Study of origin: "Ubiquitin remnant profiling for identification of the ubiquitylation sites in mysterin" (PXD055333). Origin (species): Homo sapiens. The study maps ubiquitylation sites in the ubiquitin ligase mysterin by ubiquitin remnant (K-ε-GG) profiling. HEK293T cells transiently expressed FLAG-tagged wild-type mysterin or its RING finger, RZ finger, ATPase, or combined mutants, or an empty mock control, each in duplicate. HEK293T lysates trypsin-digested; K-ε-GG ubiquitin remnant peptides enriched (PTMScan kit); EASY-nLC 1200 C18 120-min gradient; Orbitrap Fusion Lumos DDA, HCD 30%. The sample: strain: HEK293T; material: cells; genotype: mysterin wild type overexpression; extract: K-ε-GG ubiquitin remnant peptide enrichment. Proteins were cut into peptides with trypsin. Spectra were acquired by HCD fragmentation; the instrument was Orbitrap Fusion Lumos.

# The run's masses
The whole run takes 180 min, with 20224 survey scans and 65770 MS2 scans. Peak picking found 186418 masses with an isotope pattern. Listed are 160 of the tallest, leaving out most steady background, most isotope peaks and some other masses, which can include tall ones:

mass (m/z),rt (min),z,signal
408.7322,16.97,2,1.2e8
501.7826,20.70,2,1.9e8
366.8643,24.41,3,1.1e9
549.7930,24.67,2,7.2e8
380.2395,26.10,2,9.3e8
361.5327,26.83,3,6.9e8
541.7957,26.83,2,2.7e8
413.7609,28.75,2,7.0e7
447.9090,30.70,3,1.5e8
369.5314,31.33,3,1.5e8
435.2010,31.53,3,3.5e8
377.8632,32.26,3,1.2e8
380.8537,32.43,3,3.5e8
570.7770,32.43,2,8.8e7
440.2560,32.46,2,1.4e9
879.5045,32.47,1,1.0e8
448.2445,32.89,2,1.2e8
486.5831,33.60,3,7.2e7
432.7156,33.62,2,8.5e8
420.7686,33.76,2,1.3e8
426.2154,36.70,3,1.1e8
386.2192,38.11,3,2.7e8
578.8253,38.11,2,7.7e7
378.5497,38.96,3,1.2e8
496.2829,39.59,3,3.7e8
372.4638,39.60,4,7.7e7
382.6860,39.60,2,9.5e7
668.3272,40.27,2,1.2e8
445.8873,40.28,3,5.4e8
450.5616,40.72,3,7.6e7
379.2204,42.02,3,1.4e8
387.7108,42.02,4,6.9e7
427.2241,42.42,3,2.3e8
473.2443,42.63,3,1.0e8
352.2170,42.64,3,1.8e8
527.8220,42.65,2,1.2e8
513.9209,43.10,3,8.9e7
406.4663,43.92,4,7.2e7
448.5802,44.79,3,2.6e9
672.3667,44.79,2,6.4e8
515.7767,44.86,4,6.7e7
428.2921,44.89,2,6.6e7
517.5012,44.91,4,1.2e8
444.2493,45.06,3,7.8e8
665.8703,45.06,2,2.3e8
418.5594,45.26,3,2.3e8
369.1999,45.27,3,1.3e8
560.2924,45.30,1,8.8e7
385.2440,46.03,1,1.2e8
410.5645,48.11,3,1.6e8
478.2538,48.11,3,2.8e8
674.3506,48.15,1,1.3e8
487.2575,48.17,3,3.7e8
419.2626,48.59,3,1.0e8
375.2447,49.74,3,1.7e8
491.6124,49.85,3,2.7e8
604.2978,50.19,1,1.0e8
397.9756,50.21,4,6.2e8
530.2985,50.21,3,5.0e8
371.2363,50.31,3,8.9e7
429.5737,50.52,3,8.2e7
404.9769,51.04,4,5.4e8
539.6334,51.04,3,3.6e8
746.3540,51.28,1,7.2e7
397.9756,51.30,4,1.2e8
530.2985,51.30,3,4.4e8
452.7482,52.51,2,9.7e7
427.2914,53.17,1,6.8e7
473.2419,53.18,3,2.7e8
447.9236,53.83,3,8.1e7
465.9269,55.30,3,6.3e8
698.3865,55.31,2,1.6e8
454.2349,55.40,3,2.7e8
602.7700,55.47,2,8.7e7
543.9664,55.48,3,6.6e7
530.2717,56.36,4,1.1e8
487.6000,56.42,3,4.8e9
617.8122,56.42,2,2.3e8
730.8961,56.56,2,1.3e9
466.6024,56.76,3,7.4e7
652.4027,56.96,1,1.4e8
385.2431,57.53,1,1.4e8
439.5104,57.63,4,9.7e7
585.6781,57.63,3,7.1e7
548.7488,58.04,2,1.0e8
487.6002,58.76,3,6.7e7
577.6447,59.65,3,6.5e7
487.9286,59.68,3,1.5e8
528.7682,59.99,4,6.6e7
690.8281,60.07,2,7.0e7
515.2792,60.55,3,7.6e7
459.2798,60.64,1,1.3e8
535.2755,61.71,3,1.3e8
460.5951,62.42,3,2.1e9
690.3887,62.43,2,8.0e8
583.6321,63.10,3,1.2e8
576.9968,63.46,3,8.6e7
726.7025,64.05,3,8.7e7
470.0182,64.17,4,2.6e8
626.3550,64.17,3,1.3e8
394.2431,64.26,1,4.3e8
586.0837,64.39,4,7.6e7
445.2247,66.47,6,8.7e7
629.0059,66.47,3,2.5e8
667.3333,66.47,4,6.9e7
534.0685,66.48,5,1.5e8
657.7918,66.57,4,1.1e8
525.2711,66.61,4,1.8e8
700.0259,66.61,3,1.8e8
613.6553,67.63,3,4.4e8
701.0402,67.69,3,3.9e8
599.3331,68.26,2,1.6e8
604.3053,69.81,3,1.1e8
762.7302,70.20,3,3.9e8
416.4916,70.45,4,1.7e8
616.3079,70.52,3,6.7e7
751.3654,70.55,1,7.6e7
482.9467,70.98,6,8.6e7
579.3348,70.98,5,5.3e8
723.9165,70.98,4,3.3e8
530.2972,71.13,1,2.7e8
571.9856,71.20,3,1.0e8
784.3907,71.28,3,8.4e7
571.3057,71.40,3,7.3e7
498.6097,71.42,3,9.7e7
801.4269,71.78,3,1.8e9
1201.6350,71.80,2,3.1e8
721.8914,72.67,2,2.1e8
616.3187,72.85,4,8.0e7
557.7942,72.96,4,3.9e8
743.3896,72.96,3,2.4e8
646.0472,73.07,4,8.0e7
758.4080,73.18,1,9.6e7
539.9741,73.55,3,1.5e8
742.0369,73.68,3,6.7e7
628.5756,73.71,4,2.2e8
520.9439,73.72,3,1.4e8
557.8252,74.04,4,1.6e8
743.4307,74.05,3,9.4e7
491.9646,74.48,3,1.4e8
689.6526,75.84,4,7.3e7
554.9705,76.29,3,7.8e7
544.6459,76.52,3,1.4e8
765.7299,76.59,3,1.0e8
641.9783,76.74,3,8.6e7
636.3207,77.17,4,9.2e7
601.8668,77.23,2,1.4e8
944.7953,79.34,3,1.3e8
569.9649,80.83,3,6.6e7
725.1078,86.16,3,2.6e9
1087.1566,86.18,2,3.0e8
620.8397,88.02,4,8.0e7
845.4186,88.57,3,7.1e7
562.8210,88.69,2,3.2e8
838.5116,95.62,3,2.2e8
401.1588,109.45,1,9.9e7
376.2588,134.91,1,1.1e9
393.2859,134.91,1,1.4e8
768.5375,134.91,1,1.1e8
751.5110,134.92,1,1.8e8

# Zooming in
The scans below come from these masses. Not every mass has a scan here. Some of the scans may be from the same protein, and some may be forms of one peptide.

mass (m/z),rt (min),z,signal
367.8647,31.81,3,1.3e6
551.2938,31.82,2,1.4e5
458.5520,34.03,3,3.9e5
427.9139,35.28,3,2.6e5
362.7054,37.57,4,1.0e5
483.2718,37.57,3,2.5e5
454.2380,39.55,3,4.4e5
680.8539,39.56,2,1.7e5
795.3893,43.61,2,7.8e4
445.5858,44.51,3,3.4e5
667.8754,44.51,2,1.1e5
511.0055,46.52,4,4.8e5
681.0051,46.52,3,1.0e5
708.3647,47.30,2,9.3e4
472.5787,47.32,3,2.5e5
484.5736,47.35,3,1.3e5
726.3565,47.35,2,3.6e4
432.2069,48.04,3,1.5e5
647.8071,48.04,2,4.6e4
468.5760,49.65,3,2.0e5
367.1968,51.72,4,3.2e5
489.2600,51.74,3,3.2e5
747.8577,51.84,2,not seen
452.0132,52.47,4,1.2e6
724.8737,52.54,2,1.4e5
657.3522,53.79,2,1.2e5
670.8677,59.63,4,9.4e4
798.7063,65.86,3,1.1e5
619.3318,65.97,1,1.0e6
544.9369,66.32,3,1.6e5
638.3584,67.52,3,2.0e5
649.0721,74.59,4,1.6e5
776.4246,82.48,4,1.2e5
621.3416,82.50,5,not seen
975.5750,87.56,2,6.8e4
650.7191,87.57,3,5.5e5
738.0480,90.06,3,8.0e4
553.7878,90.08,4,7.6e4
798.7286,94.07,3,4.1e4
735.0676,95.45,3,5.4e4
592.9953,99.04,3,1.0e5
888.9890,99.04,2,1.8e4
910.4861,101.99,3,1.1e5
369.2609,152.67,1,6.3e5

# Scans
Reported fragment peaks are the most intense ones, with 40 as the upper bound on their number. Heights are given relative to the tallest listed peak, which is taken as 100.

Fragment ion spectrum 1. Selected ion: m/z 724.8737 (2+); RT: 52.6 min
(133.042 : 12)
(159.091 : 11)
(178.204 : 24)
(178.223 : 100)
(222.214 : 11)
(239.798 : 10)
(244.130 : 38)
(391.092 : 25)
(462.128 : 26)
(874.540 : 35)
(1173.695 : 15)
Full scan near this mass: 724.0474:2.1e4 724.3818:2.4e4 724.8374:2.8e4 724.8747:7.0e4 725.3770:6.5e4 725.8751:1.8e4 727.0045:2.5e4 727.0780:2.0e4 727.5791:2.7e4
Match: C[+57.0215]DDAIITK[+114.0429]ASIK
How sure: about even
Other contenders: C[+57.0215]DDAIITKASIK[+114.0429] [less likely]
Too few site-determining ions to place the modification firmly.
Protein: Ubiquitin carboxyl-terminal hydrolase 22 (USP22, Q9UPT9)
Assignments for the leading candidate:
  133.042 a(1)+
  391.092 b(3)+
  462.128 b(4)+
  874.540 y(7)+
  1173.695 y(10)+

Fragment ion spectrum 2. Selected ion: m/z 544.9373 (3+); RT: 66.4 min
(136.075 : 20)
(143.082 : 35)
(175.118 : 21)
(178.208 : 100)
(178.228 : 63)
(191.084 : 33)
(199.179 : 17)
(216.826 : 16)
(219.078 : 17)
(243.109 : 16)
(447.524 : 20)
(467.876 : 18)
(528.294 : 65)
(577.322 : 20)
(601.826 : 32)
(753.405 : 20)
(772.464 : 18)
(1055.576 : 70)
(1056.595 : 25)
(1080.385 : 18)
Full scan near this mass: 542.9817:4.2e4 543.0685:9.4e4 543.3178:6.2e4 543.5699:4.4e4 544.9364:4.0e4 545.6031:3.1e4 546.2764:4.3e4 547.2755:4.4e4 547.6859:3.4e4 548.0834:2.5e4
Match: SMDPFPWQQK[+114.0429]VR
How sure: highly likely
Protein: LIM domain kinase 2 (LIMK2, P53671)
Assignments:
  175.118 y(1)+
  191.084 a(2)+
  219.078 b(2)+
  528.294 y(7)++
  601.826 y(8)++
  1055.576 y(7)+

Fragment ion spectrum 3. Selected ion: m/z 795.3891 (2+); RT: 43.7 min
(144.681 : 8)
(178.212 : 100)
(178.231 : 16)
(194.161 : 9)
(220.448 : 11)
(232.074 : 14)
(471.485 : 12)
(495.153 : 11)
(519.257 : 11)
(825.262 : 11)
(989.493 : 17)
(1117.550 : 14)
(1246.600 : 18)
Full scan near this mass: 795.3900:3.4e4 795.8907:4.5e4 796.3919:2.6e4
Match: AC[+57.0215]LQQDLK[+114.0429]QESR
How sure: highly likely
Protein: Chromodomain-helicase-DNA-binding protein 1-like (CHD1L, Q86WJ1)
Assignments:
  232.074 b(2)+
  519.257 y(4)+
  989.493 y(7)+
  1117.550 y(8)+

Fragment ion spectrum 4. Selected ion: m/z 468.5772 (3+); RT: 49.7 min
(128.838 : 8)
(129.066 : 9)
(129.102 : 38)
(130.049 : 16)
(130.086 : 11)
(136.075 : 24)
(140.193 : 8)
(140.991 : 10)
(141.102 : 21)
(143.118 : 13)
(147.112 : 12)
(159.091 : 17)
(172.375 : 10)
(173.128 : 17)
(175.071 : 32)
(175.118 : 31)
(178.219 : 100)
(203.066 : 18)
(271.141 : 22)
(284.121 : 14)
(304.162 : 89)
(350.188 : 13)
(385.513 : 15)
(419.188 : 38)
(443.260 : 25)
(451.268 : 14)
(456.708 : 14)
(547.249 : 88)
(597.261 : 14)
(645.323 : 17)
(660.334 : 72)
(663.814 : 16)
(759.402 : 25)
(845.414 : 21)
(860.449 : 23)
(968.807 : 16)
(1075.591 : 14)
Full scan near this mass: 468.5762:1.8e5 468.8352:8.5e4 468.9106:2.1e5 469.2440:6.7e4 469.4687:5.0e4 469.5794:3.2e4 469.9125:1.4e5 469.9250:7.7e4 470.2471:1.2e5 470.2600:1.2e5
Match: DSVK[+114.0429]TVLQDER
How sure: almost certain
Protein: Nucleoporin NUP188 (NUP188, Q5SRE5)
Assignments:
  175.071 a(2)+
  175.118 y(1)+
  203.066 b(2)+
  284.121 b(3)-H2O+
  304.162 y(2)+
  419.188 y(3)+
  443.260 int. VK[+114.0429]T
  547.249 y(4)+
  645.323 b(5)+
  660.334 y(5)+
  759.402 y(6)+
  860.449 y(7)+

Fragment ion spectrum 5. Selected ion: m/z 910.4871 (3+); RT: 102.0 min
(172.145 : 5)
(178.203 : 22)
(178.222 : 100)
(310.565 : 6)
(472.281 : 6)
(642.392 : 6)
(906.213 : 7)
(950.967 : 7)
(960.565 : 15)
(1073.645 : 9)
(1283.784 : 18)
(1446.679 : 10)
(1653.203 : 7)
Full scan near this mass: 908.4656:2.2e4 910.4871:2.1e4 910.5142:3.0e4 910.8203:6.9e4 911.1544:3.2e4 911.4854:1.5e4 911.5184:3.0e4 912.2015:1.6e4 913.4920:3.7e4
Match: STSLSK[+114.0429]ASPESQEPLIQLVQAFVR
How sure: about even
Protein: Nucleoporin NUP188 (NUP188, Q5SRE5), if the peptide is right
Assignments:
  642.392 y(11)++
  960.565 y(8)+
  1073.645 y(9)+
  1283.784 y(11)+
  1446.679 b(13)+

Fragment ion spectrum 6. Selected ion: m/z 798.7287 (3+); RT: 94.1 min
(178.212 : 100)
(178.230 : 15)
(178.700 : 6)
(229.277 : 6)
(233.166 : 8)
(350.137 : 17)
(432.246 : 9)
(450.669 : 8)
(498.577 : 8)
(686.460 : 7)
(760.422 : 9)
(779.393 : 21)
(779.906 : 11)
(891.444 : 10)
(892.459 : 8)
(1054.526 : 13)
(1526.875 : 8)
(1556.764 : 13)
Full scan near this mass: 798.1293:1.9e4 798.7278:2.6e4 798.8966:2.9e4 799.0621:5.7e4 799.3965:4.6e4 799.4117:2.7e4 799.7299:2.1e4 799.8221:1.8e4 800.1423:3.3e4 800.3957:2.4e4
Match: FSDFLLDPYK[+114.0429]YMTLNPSTK
How sure: highly likely
Protein: Tyrosine-protein kinase BAZ1B (BAZ1B, Q9UIG0)
Assignments:
  350.137 b(3)+
  432.246 y(4)+
  760.422 y(7)+
  891.444 y(8)+
  1054.526 y(9)+
  1556.764 y(12)+

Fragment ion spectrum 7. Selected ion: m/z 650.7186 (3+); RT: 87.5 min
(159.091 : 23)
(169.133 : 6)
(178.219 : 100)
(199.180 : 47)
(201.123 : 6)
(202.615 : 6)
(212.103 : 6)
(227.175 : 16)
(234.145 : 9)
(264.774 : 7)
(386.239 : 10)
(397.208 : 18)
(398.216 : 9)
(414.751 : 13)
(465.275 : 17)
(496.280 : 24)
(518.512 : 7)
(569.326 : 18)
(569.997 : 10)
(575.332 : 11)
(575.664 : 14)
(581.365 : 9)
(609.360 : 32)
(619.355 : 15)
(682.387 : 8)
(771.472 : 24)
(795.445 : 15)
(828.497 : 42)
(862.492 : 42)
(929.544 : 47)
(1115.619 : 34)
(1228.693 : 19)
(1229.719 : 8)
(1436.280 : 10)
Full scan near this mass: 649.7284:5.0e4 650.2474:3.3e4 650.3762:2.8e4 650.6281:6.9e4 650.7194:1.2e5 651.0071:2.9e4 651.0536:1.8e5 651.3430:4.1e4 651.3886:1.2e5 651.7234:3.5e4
Match: LLPGIEVLWTGPK[+114.0429]VVSK
How sure: highly likely
Protein: Protein O-GlcNAcase (OGA, O60502)
Assignments:
  159.091 Imm-W
  199.180 a(2)+
  227.175 b(2)+
  234.145 y(2)+
  386.239 y(6)++
  397.208 int. PGIE
  414.751 y(7)++
  465.275 y(8)++
  496.280 int. PGIEV
  575.332 y(15)+++
  575.664 y(15)+++ 13C
  609.360 int. PGIEVL
  771.472 y(6)+
  828.497 y(7)+
  862.492 y(15)++
  929.544 y(8)+
  1115.619 y(9)+

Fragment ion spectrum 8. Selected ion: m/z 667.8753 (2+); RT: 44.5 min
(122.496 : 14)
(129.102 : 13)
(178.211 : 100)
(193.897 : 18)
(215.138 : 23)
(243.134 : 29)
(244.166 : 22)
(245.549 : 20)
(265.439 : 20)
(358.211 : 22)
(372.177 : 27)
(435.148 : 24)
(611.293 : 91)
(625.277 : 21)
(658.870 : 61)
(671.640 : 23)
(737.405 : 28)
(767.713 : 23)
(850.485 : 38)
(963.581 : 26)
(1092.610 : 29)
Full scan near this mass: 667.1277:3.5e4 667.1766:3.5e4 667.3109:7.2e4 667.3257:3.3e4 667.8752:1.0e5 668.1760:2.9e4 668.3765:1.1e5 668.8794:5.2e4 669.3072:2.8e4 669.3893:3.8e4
Match: ELELLK[+114.0429]HNPK
How sure: almost certain
Protein: Ubiquitin carboxyl-terminal hydrolase 22 (USP22, Q9UPT9)
Assignments:
  129.102 y(1)-H2O+
  215.138 a(2)+
  243.134 b(2)+
  244.166 y(2)+
  358.211 y(3)+
  372.177 b(3)+
  658.870 parent-H2O++
  737.405 y(5)+
  850.485 y(6)+
  963.581 y(7)+
  1092.610 y(8)+

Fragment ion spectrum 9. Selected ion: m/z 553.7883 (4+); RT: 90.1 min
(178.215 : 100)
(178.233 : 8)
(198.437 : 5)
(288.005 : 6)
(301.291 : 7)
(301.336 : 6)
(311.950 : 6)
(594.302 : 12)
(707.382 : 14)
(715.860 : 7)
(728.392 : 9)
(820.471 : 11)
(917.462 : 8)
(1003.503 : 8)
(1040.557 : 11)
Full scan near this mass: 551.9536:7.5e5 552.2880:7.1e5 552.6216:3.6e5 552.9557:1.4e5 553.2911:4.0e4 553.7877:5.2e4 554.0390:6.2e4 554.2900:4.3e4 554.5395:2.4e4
Match: ASIK[+114.0429]DVLDSEGYLLFYHK
How sure: highly likely
Protein: Ubiquitin carboxyl-terminal hydrolase 22 (USP22, Q9UPT9) (or a close relative)
Assignments:
  594.302 y(4)+
  707.382 y(5)+
  728.392 b(6)+
  820.471 y(6)+
  1040.557 y(8)+

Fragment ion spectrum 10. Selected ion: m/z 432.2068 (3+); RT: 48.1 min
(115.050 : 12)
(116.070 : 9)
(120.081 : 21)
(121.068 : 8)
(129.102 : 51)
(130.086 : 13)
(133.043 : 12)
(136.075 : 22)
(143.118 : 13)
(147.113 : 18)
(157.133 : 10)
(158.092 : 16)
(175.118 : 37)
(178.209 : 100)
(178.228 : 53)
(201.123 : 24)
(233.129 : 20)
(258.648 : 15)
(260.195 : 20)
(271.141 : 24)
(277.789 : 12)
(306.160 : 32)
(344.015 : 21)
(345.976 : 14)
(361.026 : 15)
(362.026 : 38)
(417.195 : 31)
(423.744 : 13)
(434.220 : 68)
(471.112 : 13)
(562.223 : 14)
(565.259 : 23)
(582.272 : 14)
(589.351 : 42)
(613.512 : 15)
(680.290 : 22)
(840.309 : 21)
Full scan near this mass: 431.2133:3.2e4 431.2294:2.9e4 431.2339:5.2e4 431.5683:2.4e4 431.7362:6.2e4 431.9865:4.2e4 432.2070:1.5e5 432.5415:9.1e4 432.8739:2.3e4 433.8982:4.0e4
Match: VK[+114.0429]IC[+57.0215]DMQMR
How sure: almost certain
Protein: Probable E3 ubiquitin-protein ligase HERC1 (HERC1, Q15751)
Assignments:
  133.043 Imm-C(cam)
  158.092 y(1)-NH3+
  175.118 y(1)+
  306.160 y(2)+
  417.195 y(3)-NH3+
  434.220 y(3)+
  565.259 y(4)+
  680.290 y(5)+
  840.309 y(6)+

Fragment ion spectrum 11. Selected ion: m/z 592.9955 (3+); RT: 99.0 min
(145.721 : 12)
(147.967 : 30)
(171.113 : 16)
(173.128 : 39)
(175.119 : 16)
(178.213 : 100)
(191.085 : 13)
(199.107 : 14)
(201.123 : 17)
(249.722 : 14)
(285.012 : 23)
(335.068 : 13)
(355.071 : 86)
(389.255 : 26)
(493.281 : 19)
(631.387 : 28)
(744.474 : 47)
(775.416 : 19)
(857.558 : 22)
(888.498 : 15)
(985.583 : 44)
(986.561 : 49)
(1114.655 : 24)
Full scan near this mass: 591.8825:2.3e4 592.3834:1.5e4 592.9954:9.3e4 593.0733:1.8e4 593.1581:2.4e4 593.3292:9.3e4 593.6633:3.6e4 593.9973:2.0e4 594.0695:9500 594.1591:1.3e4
Match: LSMSLMEQLLK[+114.0429]TLR
How sure: almost certain
Protein: Nucleoporin NUP188 (NUP188, Q5SRE5)
Assignments:
  173.128 a(2)+
  175.119 y(1)+
  201.123 b(2)+
  389.255 y(3)+
  631.387 y(4)+
  744.474 y(5)+
  857.558 y(6)+
  1114.655 y(8)+

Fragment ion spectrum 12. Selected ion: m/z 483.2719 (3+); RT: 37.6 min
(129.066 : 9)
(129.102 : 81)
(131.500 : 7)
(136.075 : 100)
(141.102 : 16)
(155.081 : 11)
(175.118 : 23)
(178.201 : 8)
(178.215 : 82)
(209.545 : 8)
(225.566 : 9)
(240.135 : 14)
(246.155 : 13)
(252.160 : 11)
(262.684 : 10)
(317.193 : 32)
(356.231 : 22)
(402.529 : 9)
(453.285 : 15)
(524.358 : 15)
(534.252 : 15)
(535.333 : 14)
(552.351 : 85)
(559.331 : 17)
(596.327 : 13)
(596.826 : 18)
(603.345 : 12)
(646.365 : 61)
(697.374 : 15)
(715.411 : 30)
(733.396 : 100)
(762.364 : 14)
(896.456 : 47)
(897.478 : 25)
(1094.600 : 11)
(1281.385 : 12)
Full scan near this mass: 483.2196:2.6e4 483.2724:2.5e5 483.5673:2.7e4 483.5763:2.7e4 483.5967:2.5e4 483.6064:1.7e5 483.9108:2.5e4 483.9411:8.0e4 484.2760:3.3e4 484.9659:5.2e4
Match: KGIGPVYSSK[+114.0429]AAR
How sure: almost certain
Protein: Adenylosuccinate synthetase isozyme 2 (ADSS2, P30520)
Assignments:
  136.075 Imm-Y
  141.102 b(3)-H2O++
  155.081 int. GP
  175.118 y(1)+
  246.155 y(2)+
  317.193 y(3)+
  356.231 b(4)+
  453.285 b(5)+
  524.358 a(6)+
  534.252 int. PVYSS
  535.333 b(6)-NH3+
  552.351 b(6)+
  559.331 y(4)+
  646.365 y(5)+
  715.411 b(7)+
  733.396 y(6)+
  896.456 y(7)+

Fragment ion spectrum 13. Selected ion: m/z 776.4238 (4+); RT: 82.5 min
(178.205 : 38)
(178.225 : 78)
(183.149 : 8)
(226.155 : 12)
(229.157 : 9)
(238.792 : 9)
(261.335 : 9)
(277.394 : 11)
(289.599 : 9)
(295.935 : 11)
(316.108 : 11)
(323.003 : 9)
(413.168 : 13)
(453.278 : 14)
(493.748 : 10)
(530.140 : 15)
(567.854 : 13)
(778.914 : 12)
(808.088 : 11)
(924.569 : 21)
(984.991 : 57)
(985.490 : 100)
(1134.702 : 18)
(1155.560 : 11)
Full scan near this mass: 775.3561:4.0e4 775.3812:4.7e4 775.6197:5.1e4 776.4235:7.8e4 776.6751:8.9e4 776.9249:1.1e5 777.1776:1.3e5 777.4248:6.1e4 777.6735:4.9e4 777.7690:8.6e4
Match: KPFPLVK[+114.0429]PLPGEEPLFTIPHTQEAFR
How sure: about even
Other contenders: K[+114.0429]PFPLVKPLPGEEPLFTIPHTQEAFR [less likely]
Too few site-determining ions to place the modification firmly.
Protein: Tyrosine-protein kinase BAZ1B (BAZ1B, Q9UIG0), if the peptide is right
Assignments for the leading candidate:
  226.155 b(2)+
  413.168 int. PGEE
  453.278 int. K[+114.0429]PL
  567.854 b(9)++
  778.914 y(13)++
  924.569 b(7)+
  984.991 y(17)++
  985.490 y(8)+
  1134.702 b(9)+

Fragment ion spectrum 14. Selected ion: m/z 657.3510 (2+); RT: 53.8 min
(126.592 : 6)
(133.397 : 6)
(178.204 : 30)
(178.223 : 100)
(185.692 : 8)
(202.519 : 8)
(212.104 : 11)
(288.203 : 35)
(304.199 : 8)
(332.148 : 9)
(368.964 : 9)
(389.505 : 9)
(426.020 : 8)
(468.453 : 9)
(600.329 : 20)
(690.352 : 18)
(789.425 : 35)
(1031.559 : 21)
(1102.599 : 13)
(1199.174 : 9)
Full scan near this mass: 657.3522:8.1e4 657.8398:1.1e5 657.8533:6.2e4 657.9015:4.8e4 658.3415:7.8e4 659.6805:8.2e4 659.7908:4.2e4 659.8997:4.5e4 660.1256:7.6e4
Match: NPAK[+114.0429]VWTDLR
How sure: almost certain
Protein: Nucleoporin NUP188 (NUP188, Q5SRE5)
Assignments:
  212.104 b(2)+
  288.203 y(2)+
  600.329 y(9)++
  690.352 y(5)+
  789.425 y(6)+
  1031.559 y(7)+
  1102.599 y(8)+

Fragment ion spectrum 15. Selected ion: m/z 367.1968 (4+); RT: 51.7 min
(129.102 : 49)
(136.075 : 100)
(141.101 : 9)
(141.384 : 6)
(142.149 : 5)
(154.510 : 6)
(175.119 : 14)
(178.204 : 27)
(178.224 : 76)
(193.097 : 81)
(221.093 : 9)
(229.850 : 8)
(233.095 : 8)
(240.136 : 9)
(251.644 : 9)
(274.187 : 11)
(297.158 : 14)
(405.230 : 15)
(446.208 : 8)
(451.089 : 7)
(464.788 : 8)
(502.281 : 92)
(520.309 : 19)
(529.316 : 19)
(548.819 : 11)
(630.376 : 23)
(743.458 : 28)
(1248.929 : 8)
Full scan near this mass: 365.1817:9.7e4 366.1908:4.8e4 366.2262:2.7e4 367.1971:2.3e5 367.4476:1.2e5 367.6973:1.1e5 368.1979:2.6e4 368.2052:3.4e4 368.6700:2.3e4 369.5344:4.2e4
Match: GYMEK[+114.0429]IKPMVR
How sure: highly likely
Protein: Adenylosuccinate synthetase isozyme 2 (ADSS2, P30520)
Assignments:
  136.075 Imm-Y
  175.119 y(1)+
  193.097 a(2)+
  221.093 b(2)+
  251.644 y(4)++
  274.187 y(2)+
  405.230 y(3)+
  502.281 y(4)+
  548.819 y(8)-H2O++
  630.376 y(5)+
  743.458 y(6)+

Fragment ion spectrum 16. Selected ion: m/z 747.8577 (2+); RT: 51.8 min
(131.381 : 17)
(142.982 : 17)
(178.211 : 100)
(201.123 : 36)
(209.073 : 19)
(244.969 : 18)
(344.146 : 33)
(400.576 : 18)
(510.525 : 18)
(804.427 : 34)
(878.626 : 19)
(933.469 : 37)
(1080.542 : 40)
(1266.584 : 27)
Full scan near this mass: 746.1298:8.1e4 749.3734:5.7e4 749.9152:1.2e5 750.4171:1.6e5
Match: DLDAFENETAK[+114.0429]K
How sure: more likely than not
Other contenders: DLDAFENETAKK[+114.0429] [less likely]
Too few site-determining ions to place the modification firmly.
Protein: Chromodomain-helicase-DNA-binding protein 1-like (CHD1L, Q86WJ1)
Assignments for the leading candidate:
  201.123 a(2)+
  344.146 b(3)+
  804.427 y(6)+
  933.469 y(7)+
  1080.542 y(8)+
  1266.584 y(10)+

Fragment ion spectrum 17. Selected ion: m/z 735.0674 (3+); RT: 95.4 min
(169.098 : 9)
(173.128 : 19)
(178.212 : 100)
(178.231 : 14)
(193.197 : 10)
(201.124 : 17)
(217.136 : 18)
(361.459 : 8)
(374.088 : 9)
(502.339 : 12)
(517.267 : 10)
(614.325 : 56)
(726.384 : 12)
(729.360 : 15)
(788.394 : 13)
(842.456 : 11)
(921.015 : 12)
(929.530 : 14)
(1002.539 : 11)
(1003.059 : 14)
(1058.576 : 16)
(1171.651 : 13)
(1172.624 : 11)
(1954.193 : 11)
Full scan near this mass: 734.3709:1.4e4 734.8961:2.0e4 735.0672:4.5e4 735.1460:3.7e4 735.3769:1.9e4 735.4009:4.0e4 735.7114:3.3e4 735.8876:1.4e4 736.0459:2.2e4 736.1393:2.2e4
Match: SIYPTLEIDIEGELQK[+114.0429]LK
How sure: more likely than not
Other contenders: SIYPTLEIDIEGELQKLK[+114.0429] [less likely]
Too few site-determining ions to place the modification firmly.
Protein: Adenylosuccinate synthetase isozyme 2 (ADSS2, P30520)
Assignments for the leading candidate:
  173.128 a(2)+
  201.124 b(2)+
  502.339 y(3)+
  929.530 y(7)+
  1058.576 y(8)+
  1171.651 y(9)+

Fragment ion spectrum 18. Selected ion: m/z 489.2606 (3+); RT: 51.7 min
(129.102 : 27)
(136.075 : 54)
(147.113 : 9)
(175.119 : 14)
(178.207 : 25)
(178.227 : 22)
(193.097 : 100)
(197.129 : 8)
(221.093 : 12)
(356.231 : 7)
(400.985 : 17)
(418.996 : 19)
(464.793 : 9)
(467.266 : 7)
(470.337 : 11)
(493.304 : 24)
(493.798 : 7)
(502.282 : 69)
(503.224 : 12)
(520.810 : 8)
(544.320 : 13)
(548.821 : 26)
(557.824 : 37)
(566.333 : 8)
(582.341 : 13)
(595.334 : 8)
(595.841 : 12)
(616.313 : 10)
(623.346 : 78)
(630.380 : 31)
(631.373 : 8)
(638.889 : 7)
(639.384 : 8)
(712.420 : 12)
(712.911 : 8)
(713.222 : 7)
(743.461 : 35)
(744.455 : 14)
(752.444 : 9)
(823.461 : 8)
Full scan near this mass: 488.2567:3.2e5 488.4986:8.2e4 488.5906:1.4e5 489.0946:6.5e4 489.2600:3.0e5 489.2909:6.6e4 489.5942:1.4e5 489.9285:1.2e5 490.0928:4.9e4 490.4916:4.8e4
The same neutral mass as scan 15, in a different charge state and at about the same time. The peaks in common include that scan's b(2)+, y(1)+, y(4)+, y(5)+ and y(6)+.
Match: GYMEK[+114.0429]IKPMVR
How sure: almost certain
Protein: Adenylosuccinate synthetase isozyme 2 (ADSS2, P30520)
Assignments:
  136.075 Imm-Y
  175.119 y(1)+
  193.097 a(2)+
  221.093 b(2)+
  356.231 int. K[+114.0429]I
  493.304 y(7)++
  502.282 y(4)+
  548.821 y(8)-H2O++
  557.824 y(8)++
  616.313 int. MEK[+114.0429]I
  623.346 y(9)++
  630.380 y(5)+
  743.461 y(6)+

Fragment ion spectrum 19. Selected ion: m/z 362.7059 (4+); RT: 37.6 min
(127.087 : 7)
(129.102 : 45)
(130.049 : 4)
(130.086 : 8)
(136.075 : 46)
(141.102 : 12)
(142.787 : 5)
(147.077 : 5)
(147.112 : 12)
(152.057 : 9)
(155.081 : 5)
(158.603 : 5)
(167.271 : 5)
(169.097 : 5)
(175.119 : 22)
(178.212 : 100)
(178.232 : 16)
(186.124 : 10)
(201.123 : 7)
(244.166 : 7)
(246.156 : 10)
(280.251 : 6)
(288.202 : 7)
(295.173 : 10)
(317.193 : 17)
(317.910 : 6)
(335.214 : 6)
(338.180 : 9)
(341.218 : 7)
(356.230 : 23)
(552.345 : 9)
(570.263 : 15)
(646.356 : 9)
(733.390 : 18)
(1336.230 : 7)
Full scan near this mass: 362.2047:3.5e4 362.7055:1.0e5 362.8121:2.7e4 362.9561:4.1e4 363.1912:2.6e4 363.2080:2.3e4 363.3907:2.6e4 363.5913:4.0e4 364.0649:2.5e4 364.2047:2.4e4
The same neutral mass as scan 12, in a different charge state and at about the same time. Recurring here: scan 12's b(4)+, b(6)+, y(1)+, y(2)+, y(3)+, y(5)+ and y(6)+.
Match: KGIGPVYSSK[+114.0429]AAR
How sure: almost certain
Protein: Adenylosuccinate synthetase isozyme 2 (ADSS2, P30520)
Assignments:
  136.075 Imm-Y
  141.102 b(3)-H2O++
  169.097 b(2)-NH3+
  175.119 y(1)+
  186.124 b(2)+
  246.156 y(2)+
  317.193 y(3)+
  356.230 b(4)+
  552.345 b(6)+
  646.356 y(5)+
  733.390 y(6)+

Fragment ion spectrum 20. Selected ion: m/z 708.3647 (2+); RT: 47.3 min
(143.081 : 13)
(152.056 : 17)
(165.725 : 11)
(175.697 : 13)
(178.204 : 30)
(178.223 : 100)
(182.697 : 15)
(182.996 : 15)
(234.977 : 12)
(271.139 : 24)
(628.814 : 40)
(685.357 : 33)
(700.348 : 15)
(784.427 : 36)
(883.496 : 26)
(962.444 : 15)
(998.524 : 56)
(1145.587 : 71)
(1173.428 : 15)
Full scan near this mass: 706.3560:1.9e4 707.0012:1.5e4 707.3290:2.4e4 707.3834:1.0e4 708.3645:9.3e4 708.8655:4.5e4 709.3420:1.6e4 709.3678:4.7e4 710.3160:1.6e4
Match: AAQFDVVK[+114.0429]HMR
How sure: almost certain
Protein: DNA-directed RNA polymerase III subunit RPC2 (POLR3B, Q9NW08)
Assignments:
  143.081 b(2)+
  271.139 b(3)+
  628.814 y(9)-NH3++
  685.357 y(4)+
  784.427 y(5)+
  883.496 y(6)+
  998.524 y(7)+
  1145.587 y(8)+

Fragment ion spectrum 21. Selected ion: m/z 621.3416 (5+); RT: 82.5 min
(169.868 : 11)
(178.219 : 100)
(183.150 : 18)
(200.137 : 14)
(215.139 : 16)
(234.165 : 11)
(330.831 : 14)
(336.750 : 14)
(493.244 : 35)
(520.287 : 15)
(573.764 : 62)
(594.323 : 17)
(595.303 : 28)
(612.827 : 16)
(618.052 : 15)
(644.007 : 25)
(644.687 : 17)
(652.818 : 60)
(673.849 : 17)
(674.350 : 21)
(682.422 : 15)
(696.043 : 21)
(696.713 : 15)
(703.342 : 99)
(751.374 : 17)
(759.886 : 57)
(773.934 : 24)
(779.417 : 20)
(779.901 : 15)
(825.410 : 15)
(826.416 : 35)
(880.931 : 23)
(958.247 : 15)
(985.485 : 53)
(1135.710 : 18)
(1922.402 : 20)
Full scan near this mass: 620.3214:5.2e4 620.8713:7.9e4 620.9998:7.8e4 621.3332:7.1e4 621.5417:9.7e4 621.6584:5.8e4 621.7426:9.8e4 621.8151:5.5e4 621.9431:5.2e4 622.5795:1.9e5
Match: KPFPLVK[+114.0429]PLPGEEPLFTIPHTQEAFR
How sure: less likely
Other contenders: K[+114.0429]PFPLVKPLPGEEPLFTIPHTQEAFR [less likely]
Too few site-determining ions to place the modification firmly.
Protein: Tyrosine-protein kinase BAZ1B (BAZ1B, Q9UIG0), if the peptide is right
Assignments for the leading candidate:
  493.244 y(8)++
  673.849 y(11)++
  674.350 y(11)++ 13C
  682.422 b(6)+
  751.374 y(6)+
  773.934 b(13)++
  985.485 y(8)+

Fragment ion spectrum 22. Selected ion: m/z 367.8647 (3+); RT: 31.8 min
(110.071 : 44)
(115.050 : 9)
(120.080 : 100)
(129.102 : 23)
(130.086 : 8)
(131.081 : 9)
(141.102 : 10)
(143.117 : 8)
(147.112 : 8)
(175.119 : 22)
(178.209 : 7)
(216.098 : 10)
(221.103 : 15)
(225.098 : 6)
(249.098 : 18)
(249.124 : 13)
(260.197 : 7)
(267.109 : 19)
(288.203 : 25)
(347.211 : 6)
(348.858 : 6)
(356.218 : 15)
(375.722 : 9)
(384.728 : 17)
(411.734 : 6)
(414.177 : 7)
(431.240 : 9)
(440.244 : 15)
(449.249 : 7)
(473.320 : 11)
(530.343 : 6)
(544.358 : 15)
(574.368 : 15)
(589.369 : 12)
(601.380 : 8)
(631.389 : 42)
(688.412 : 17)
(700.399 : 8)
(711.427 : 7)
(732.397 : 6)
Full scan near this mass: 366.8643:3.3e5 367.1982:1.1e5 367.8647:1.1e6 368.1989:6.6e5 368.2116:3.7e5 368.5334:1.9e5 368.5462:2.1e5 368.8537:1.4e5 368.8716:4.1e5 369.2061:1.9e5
Match: FEHSAK[+114.0429]LR
How sure: almost certain
Protein: Ubiquitin carboxyl-terminal hydrolase 22 (USP22, Q9UPT9)
Assignments:
  110.071 Imm-H
  120.080 Imm-F
  175.119 y(1)+
  225.098 int. HS
  249.098 int. EH-H2O
  249.124 a(2)+
  267.109 int. EH
  288.203 y(2)+
  414.177 b(3)+
  530.343 y(3)+
  601.380 y(4)+
  688.412 y(5)+

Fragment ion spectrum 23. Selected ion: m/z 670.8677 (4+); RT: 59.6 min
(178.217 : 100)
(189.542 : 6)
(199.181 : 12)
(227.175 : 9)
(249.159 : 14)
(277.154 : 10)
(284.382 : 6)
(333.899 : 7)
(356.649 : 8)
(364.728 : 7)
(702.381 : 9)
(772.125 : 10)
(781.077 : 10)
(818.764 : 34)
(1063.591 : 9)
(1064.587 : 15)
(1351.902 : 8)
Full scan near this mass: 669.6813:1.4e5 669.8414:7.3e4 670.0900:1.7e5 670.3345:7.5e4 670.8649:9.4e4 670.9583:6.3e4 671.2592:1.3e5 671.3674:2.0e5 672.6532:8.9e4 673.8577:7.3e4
Match: no confident match

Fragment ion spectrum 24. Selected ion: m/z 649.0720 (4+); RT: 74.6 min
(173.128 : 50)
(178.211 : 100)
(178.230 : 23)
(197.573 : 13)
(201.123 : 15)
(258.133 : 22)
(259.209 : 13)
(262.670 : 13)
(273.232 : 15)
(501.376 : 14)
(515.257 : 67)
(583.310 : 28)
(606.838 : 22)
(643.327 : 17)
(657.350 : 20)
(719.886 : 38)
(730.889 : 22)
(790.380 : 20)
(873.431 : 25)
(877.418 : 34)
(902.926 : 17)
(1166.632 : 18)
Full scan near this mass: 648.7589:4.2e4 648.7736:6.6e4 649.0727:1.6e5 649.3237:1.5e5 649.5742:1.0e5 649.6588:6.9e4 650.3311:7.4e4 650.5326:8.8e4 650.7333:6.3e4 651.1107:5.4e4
Match: LK[+114.0429]EHLTESLFFEQSFQPENR
How sure: highly likely
Protein: Motile sperm domain-containing protein 1 (MOSPD1, Q9UJG1)
Assignments:
  258.133 y(4)++
  515.257 y(4)+
  583.310 b(9)++
  643.327 y(5)+
  790.380 y(6)+
  877.418 y(7)+

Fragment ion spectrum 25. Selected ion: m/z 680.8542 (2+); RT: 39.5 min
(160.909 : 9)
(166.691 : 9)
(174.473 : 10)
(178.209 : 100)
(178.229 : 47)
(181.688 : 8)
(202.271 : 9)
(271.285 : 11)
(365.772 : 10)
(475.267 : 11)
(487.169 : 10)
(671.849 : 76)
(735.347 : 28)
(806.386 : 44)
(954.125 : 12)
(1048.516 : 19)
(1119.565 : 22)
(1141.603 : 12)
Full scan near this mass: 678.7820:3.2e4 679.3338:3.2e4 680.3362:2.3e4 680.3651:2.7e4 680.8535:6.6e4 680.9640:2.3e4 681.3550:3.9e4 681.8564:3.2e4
Match: QIAK[+114.0429]AMEATGAR
How sure: highly likely
Protein: Probable E3 ubiquitin-protein ligase HERC1 (HERC1, Q15751)
Assignments:
  475.267 y(5)+
  671.849 parent-H2O++
  735.347 y(7)+
  806.386 y(8)+
  1048.516 y(9)+
  1119.565 y(10)+

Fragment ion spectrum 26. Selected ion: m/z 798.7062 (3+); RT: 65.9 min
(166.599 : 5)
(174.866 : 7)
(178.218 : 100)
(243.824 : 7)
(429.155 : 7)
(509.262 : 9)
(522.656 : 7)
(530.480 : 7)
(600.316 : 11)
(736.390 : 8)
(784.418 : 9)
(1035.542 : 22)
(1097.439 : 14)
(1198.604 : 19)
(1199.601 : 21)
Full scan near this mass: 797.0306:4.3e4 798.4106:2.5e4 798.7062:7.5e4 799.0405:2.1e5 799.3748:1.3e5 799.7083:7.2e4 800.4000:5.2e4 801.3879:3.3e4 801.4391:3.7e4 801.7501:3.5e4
Match: YPNNSMFNEVYGK[+114.0429]NLTSSSK
How sure: highly likely
Protein: Nonsense-mediated mRNA decay factor SMG7 (SMG7, Q92540)
Assignments:
  509.262 y(5)+
  736.390 y(7)+
  1035.542 y(9)+
  1097.439 b(9)+
  1198.604 y(10)+
  1199.601 y(10)+ 13C

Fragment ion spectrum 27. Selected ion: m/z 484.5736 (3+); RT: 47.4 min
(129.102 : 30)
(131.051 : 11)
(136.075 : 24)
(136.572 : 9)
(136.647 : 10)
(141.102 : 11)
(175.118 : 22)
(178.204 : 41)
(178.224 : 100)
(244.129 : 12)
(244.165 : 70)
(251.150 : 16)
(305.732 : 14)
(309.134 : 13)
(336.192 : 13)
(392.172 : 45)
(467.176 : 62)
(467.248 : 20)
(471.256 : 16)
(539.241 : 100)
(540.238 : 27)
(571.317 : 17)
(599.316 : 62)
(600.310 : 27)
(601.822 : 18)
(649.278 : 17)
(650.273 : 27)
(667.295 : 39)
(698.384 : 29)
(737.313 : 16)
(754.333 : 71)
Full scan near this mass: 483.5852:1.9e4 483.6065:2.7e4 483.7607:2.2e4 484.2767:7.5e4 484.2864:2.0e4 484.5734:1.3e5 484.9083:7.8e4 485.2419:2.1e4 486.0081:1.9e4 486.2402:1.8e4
Match: K[+114.0429]LDQVSQFGC[+57.0215]R
How sure: almost certain
Protein: Protein O-GlcNAcase (OGA, O60502)
Assignments:
  175.118 y(1)+
  392.172 y(3)+
  471.256 b(3)+
  539.241 y(4)+
  540.238 y(9)-NH3++
  571.317 a(4)+
  599.316 b(4)+
  650.273 y(5)-NH3+
  667.295 y(5)+
  698.384 b(5)+
  737.313 y(6)-NH3+
  754.333 y(6)+

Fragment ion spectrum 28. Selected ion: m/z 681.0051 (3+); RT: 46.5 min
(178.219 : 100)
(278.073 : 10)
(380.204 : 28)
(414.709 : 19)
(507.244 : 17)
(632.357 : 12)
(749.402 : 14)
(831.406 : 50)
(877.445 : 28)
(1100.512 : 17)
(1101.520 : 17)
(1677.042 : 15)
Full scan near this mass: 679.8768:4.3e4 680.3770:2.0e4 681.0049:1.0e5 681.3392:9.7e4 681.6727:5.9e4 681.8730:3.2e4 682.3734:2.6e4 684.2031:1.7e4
Match: HK[+114.0429]PHDVISHEDGTLWR
How sure: highly likely
Protein: Nucleoporin NUP188 (NUP188, Q5SRE5)
Assignments:
  380.204 b(2)+
  414.709 b(6)++
  507.244 y(8)++
  632.357 y(5)+
  831.406 y(14)++
  1100.512 y(9)+
  1101.520 y(9)+ 13C

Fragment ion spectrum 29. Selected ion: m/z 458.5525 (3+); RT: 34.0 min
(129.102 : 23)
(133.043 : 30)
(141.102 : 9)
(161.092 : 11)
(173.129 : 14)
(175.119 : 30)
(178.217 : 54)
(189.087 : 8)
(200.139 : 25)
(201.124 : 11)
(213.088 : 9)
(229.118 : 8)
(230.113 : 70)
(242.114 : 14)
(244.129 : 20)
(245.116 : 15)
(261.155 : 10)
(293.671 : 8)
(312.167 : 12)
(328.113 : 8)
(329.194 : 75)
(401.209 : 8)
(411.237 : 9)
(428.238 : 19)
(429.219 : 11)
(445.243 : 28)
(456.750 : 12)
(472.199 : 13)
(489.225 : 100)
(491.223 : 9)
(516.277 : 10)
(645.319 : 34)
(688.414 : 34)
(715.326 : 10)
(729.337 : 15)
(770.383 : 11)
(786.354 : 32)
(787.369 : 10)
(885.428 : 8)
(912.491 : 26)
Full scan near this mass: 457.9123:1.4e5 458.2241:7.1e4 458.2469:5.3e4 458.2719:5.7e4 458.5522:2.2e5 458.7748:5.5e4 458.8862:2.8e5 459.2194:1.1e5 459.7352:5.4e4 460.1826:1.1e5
Match: APK[+114.0429]SAC[+57.0215]GVC[+57.0215]PGR
How sure: almost certain
Protein: Large ribosomal subunit protein eL34 (RPL34, P49207)
Assignments:
  133.043 Imm-C(cam)
  141.102 a(2)+
  175.119 y(1)+
  245.116 y(4)++
  312.167 y(3)-NH3+
  329.194 y(3)+
  411.237 b(3)+
  472.199 y(4)-NH3+
  489.225 y(4)+
  645.319 y(6)+
  715.326 int. PK[+114.0429]SAC[+57.0215]G
  729.337 b(6)+
  786.354 b(7)+
  885.428 b(8)+

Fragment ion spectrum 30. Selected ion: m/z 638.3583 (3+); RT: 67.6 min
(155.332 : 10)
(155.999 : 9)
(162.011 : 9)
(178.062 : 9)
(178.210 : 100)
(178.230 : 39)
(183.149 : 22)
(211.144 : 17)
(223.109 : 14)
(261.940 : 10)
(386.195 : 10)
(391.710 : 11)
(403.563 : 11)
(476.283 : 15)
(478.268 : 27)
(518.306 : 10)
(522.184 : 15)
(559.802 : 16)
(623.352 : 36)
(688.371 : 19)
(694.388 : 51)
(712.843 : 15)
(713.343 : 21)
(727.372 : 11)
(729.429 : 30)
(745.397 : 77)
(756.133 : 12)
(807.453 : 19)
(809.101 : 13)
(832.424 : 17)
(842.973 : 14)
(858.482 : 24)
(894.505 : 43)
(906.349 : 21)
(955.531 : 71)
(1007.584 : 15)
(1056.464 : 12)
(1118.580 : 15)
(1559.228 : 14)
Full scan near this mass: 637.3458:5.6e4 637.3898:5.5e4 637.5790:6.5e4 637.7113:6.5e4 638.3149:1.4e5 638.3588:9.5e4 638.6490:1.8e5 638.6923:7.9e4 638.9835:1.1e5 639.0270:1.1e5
Match: QTPK[+114.0429]LLYPLGGQTNLR
How sure: highly likely
Protein: Nucleoporin NUP188 (NUP188, Q5SRE5)
Assignments:
  478.268 y(9)++
  559.802 y(10)++
  688.371 y(6)+
  727.372 y(7)-H2O+
  729.429 int. PK[+114.0429]LLY
  745.397 y(7)+
  858.482 y(8)+
  955.531 y(9)+
  1118.580 y(10)+

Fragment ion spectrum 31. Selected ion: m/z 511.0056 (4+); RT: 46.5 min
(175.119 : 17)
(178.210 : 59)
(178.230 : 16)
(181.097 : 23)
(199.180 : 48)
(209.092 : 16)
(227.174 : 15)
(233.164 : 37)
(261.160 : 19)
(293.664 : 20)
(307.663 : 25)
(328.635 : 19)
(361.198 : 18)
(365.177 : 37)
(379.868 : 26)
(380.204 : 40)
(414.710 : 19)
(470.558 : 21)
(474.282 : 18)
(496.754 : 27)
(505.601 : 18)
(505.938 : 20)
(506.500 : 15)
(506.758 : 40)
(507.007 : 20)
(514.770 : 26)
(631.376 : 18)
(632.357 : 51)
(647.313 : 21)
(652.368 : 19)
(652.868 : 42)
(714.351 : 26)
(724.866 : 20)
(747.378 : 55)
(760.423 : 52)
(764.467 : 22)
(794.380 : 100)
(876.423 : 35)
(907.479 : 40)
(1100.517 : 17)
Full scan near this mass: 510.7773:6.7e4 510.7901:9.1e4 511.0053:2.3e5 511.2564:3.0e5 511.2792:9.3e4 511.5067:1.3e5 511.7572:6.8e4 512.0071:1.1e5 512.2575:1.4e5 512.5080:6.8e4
Same neutral mass as scan 28, in a different charge state and at about the same time. Shared peaks include scan 28's b(2)+, b(6)++, y(5)+ and y(9)+.
Match: HK[+114.0429]PHDVISHEDGTLWR
How sure: almost certain
Protein: Nucleoporin NUP188 (NUP188, Q5SRE5)
Assignments:
  175.119 y(1)+
  307.663 b(4)++
  361.198 y(2)+
  365.177 b(5)++
  380.204 b(2)+
  414.710 b(6)++
  470.558 b(11)+++
  474.282 y(3)+
  506.500 parent-H2O++++
  514.770 b(8)++
  632.357 y(5)+
  714.351 y(12)++
  747.378 y(6)+
  876.423 y(7)+
  1100.517 y(9)+

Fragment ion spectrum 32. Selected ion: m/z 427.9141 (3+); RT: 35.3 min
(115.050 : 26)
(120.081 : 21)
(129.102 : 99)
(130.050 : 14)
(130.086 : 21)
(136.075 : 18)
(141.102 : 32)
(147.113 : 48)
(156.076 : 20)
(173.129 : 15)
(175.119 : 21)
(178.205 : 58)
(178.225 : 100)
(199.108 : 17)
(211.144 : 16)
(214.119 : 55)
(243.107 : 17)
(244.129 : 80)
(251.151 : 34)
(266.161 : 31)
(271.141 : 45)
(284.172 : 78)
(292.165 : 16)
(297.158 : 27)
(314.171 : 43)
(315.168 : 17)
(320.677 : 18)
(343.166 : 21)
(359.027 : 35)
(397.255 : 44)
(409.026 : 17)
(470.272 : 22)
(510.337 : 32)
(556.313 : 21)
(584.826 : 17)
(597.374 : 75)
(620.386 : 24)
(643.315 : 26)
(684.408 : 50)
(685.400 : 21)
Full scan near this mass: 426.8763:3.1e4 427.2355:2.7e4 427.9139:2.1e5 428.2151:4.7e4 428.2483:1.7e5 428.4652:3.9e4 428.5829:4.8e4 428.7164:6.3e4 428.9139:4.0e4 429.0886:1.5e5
Match: LK[+114.0429]NQSSLLHK
How sure: almost certain
Protein: Chromodomain-helicase-DNA-binding protein 1-like (CHD1L, Q86WJ1)
Assignments:
  129.102 y(1)-H2O+
  130.086 y(1)-NH3+
  147.113 y(1)+
  266.161 y(2)-H2O+
  284.172 y(2)+
  397.255 y(3)+
  470.272 b(3)+
  510.337 y(4)+
  584.826 y(9)++
  597.374 y(5)+
  684.408 y(6)+

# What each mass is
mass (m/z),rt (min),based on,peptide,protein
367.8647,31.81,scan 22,FEHSAK[+114.0429]LR,USP22
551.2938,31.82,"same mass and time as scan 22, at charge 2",FEHSAK[+114.0429]LR,USP22
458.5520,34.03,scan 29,APK[+114.0429]SAC[+57.0215]GVC[+57.0215]PGR,RPL34
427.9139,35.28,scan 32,LK[+114.0429]NQSSLLHK,CHD1L
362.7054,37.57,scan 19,KGIGPVYSSK[+114.0429]AAR,ADSS2
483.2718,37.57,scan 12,KGIGPVYSSK[+114.0429]AAR,ADSS2
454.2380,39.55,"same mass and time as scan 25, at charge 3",QIAK[+114.0429]AMEATGAR,HERC1
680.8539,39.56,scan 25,QIAK[+114.0429]AMEATGAR,HERC1
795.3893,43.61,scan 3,AC[+57.0215]LQQDLK[+114.0429]QESR,CHD1L
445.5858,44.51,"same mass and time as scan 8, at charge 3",ELELLK[+114.0429]HNPK,USP22
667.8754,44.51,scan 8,ELELLK[+114.0429]HNPK,USP22
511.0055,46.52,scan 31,HK[+114.0429]PHDVISHEDGTLWR,NUP188
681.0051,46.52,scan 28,HK[+114.0429]PHDVISHEDGTLWR,NUP188
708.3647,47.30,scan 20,AAQFDVVK[+114.0429]HMR,POLR3B
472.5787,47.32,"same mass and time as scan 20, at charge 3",AAQFDVVK[+114.0429]HMR,POLR3B
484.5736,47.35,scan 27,K[+114.0429]LDQVSQFGC[+57.0215]R,OGA
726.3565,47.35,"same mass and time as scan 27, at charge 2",K[+114.0429]LDQVSQFGC[+57.0215]R,OGA
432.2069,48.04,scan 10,VK[+114.0429]IC[+57.0215]DMQMR,HERC1
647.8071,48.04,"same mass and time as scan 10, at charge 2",VK[+114.0429]IC[+57.0215]DMQMR,HERC1
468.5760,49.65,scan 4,DSVK[+114.0429]TVLQDER,NUP188
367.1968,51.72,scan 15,GYMEK[+114.0429]IKPMVR,ADSS2
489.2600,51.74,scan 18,GYMEK[+114.0429]IKPMVR,ADSS2
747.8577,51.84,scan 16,DLDAFENETAK[+114.0429]K (site uncertain),CHD1L
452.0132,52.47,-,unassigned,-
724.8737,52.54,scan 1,C[+57.0215]DDAIITK[+114.0429]ASIK (site uncertain),USP22
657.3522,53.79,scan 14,NPAK[+114.0429]VWTDLR,NUP188
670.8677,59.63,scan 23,unassigned,-
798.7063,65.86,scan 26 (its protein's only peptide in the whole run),YPNNSMFNEVYGK[+114.0429]NLTSSSK,SMG7 (rests on one peptide)
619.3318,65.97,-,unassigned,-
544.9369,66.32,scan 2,SMDPFPWQQK[+114.0429]VR,LIMK2
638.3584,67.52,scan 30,QTPK[+114.0429]LLYPLGGQTNLR,NUP188
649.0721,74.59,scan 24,LK[+114.0429]EHLTESLFFEQSFQPENR,MOSPD1
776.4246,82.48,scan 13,KPFPLVK[+114.0429]PLPGEEPLFTIPHTQEAFR (only a guess),"BAZ1B, if the peptide is right"
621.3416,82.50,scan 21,KPFPLVK[+114.0429]PLPGEEPLFTIPHTQEAFR (only a guess),"BAZ1B, if the peptide is right"
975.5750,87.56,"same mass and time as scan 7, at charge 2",LLPGIEVLWTGPK[+114.0429]VVSK,OGA
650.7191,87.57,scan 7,LLPGIEVLWTGPK[+114.0429]VVSK,OGA
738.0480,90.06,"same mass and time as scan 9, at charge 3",ASIK[+114.0429]DVLDSEGYLLFYHK,USP22 (or a close relative)
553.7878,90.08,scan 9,ASIK[+114.0429]DVLDSEGYLLFYHK,USP22 (or a close relative)
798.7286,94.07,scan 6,FSDFLLDPYK[+114.0429]YMTLNPSTK,BAZ1B
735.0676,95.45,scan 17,SIYPTLEIDIEGELQK[+114.0429]LK (site uncertain),ADSS2
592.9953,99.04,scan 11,LSMSLMEQLLK[+114.0429]TLR,NUP188
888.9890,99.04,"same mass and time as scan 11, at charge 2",LSMSLMEQLLK[+114.0429]TLR,NUP188
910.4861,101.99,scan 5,STSLSK[+114.0429]ASPESQEPLIQLVQAFVR (uncertain),"NUP188, if the peptide is right"
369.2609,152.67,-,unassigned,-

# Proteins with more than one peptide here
- Scans 1, 8, 9 and 22: 4 peptides of Ubiquitin carboxyl-terminal hydrolase 22 (USP22, Q9UPT9). These scans cover residues 154-163, 412-419 and 494-519 of its 525 residues. 1 of the peptides could also come from a close relative.
- Scans 3, 16 and 32: 3 peptides of Chromodomain-helicase-DNA-binding protein 1-like (CHD1L, Q86WJ1). These scans cover residues 134-145, 179-188 and 297-308 of its 897 residues.
- Scans 4, 11, 14, 28, 30 and 31: 5 peptides of Nucleoporin NUP188 (NUP188, Q5SRE5). These scans cover residues 106-116, 480-495, 497-512, 625-634 and 1399-1412 of its 1749 residues. Scan 5 may belong here too.
- Scans 7 and 27: 2 peptides of Protein O-GlcNAcase (OGA, O60502). These scans cover residues 157-167 and 241-257 of its 916 residues.
- Scans 10 and 25: 2 peptides of Probable E3 ubiquitin-protein ligase HERC1 (HERC1, Q15751). These scans cover residues 2184-2192 and 2766-2777 of its 4861 residues.
- Scans 12, 15, 17, 18 and 19: 3 peptides of Adenylosuccinate synthetase isozyme 2 (ADSS2, P30520). These scans cover residues 164-176 and 204-232 of its 456 residues.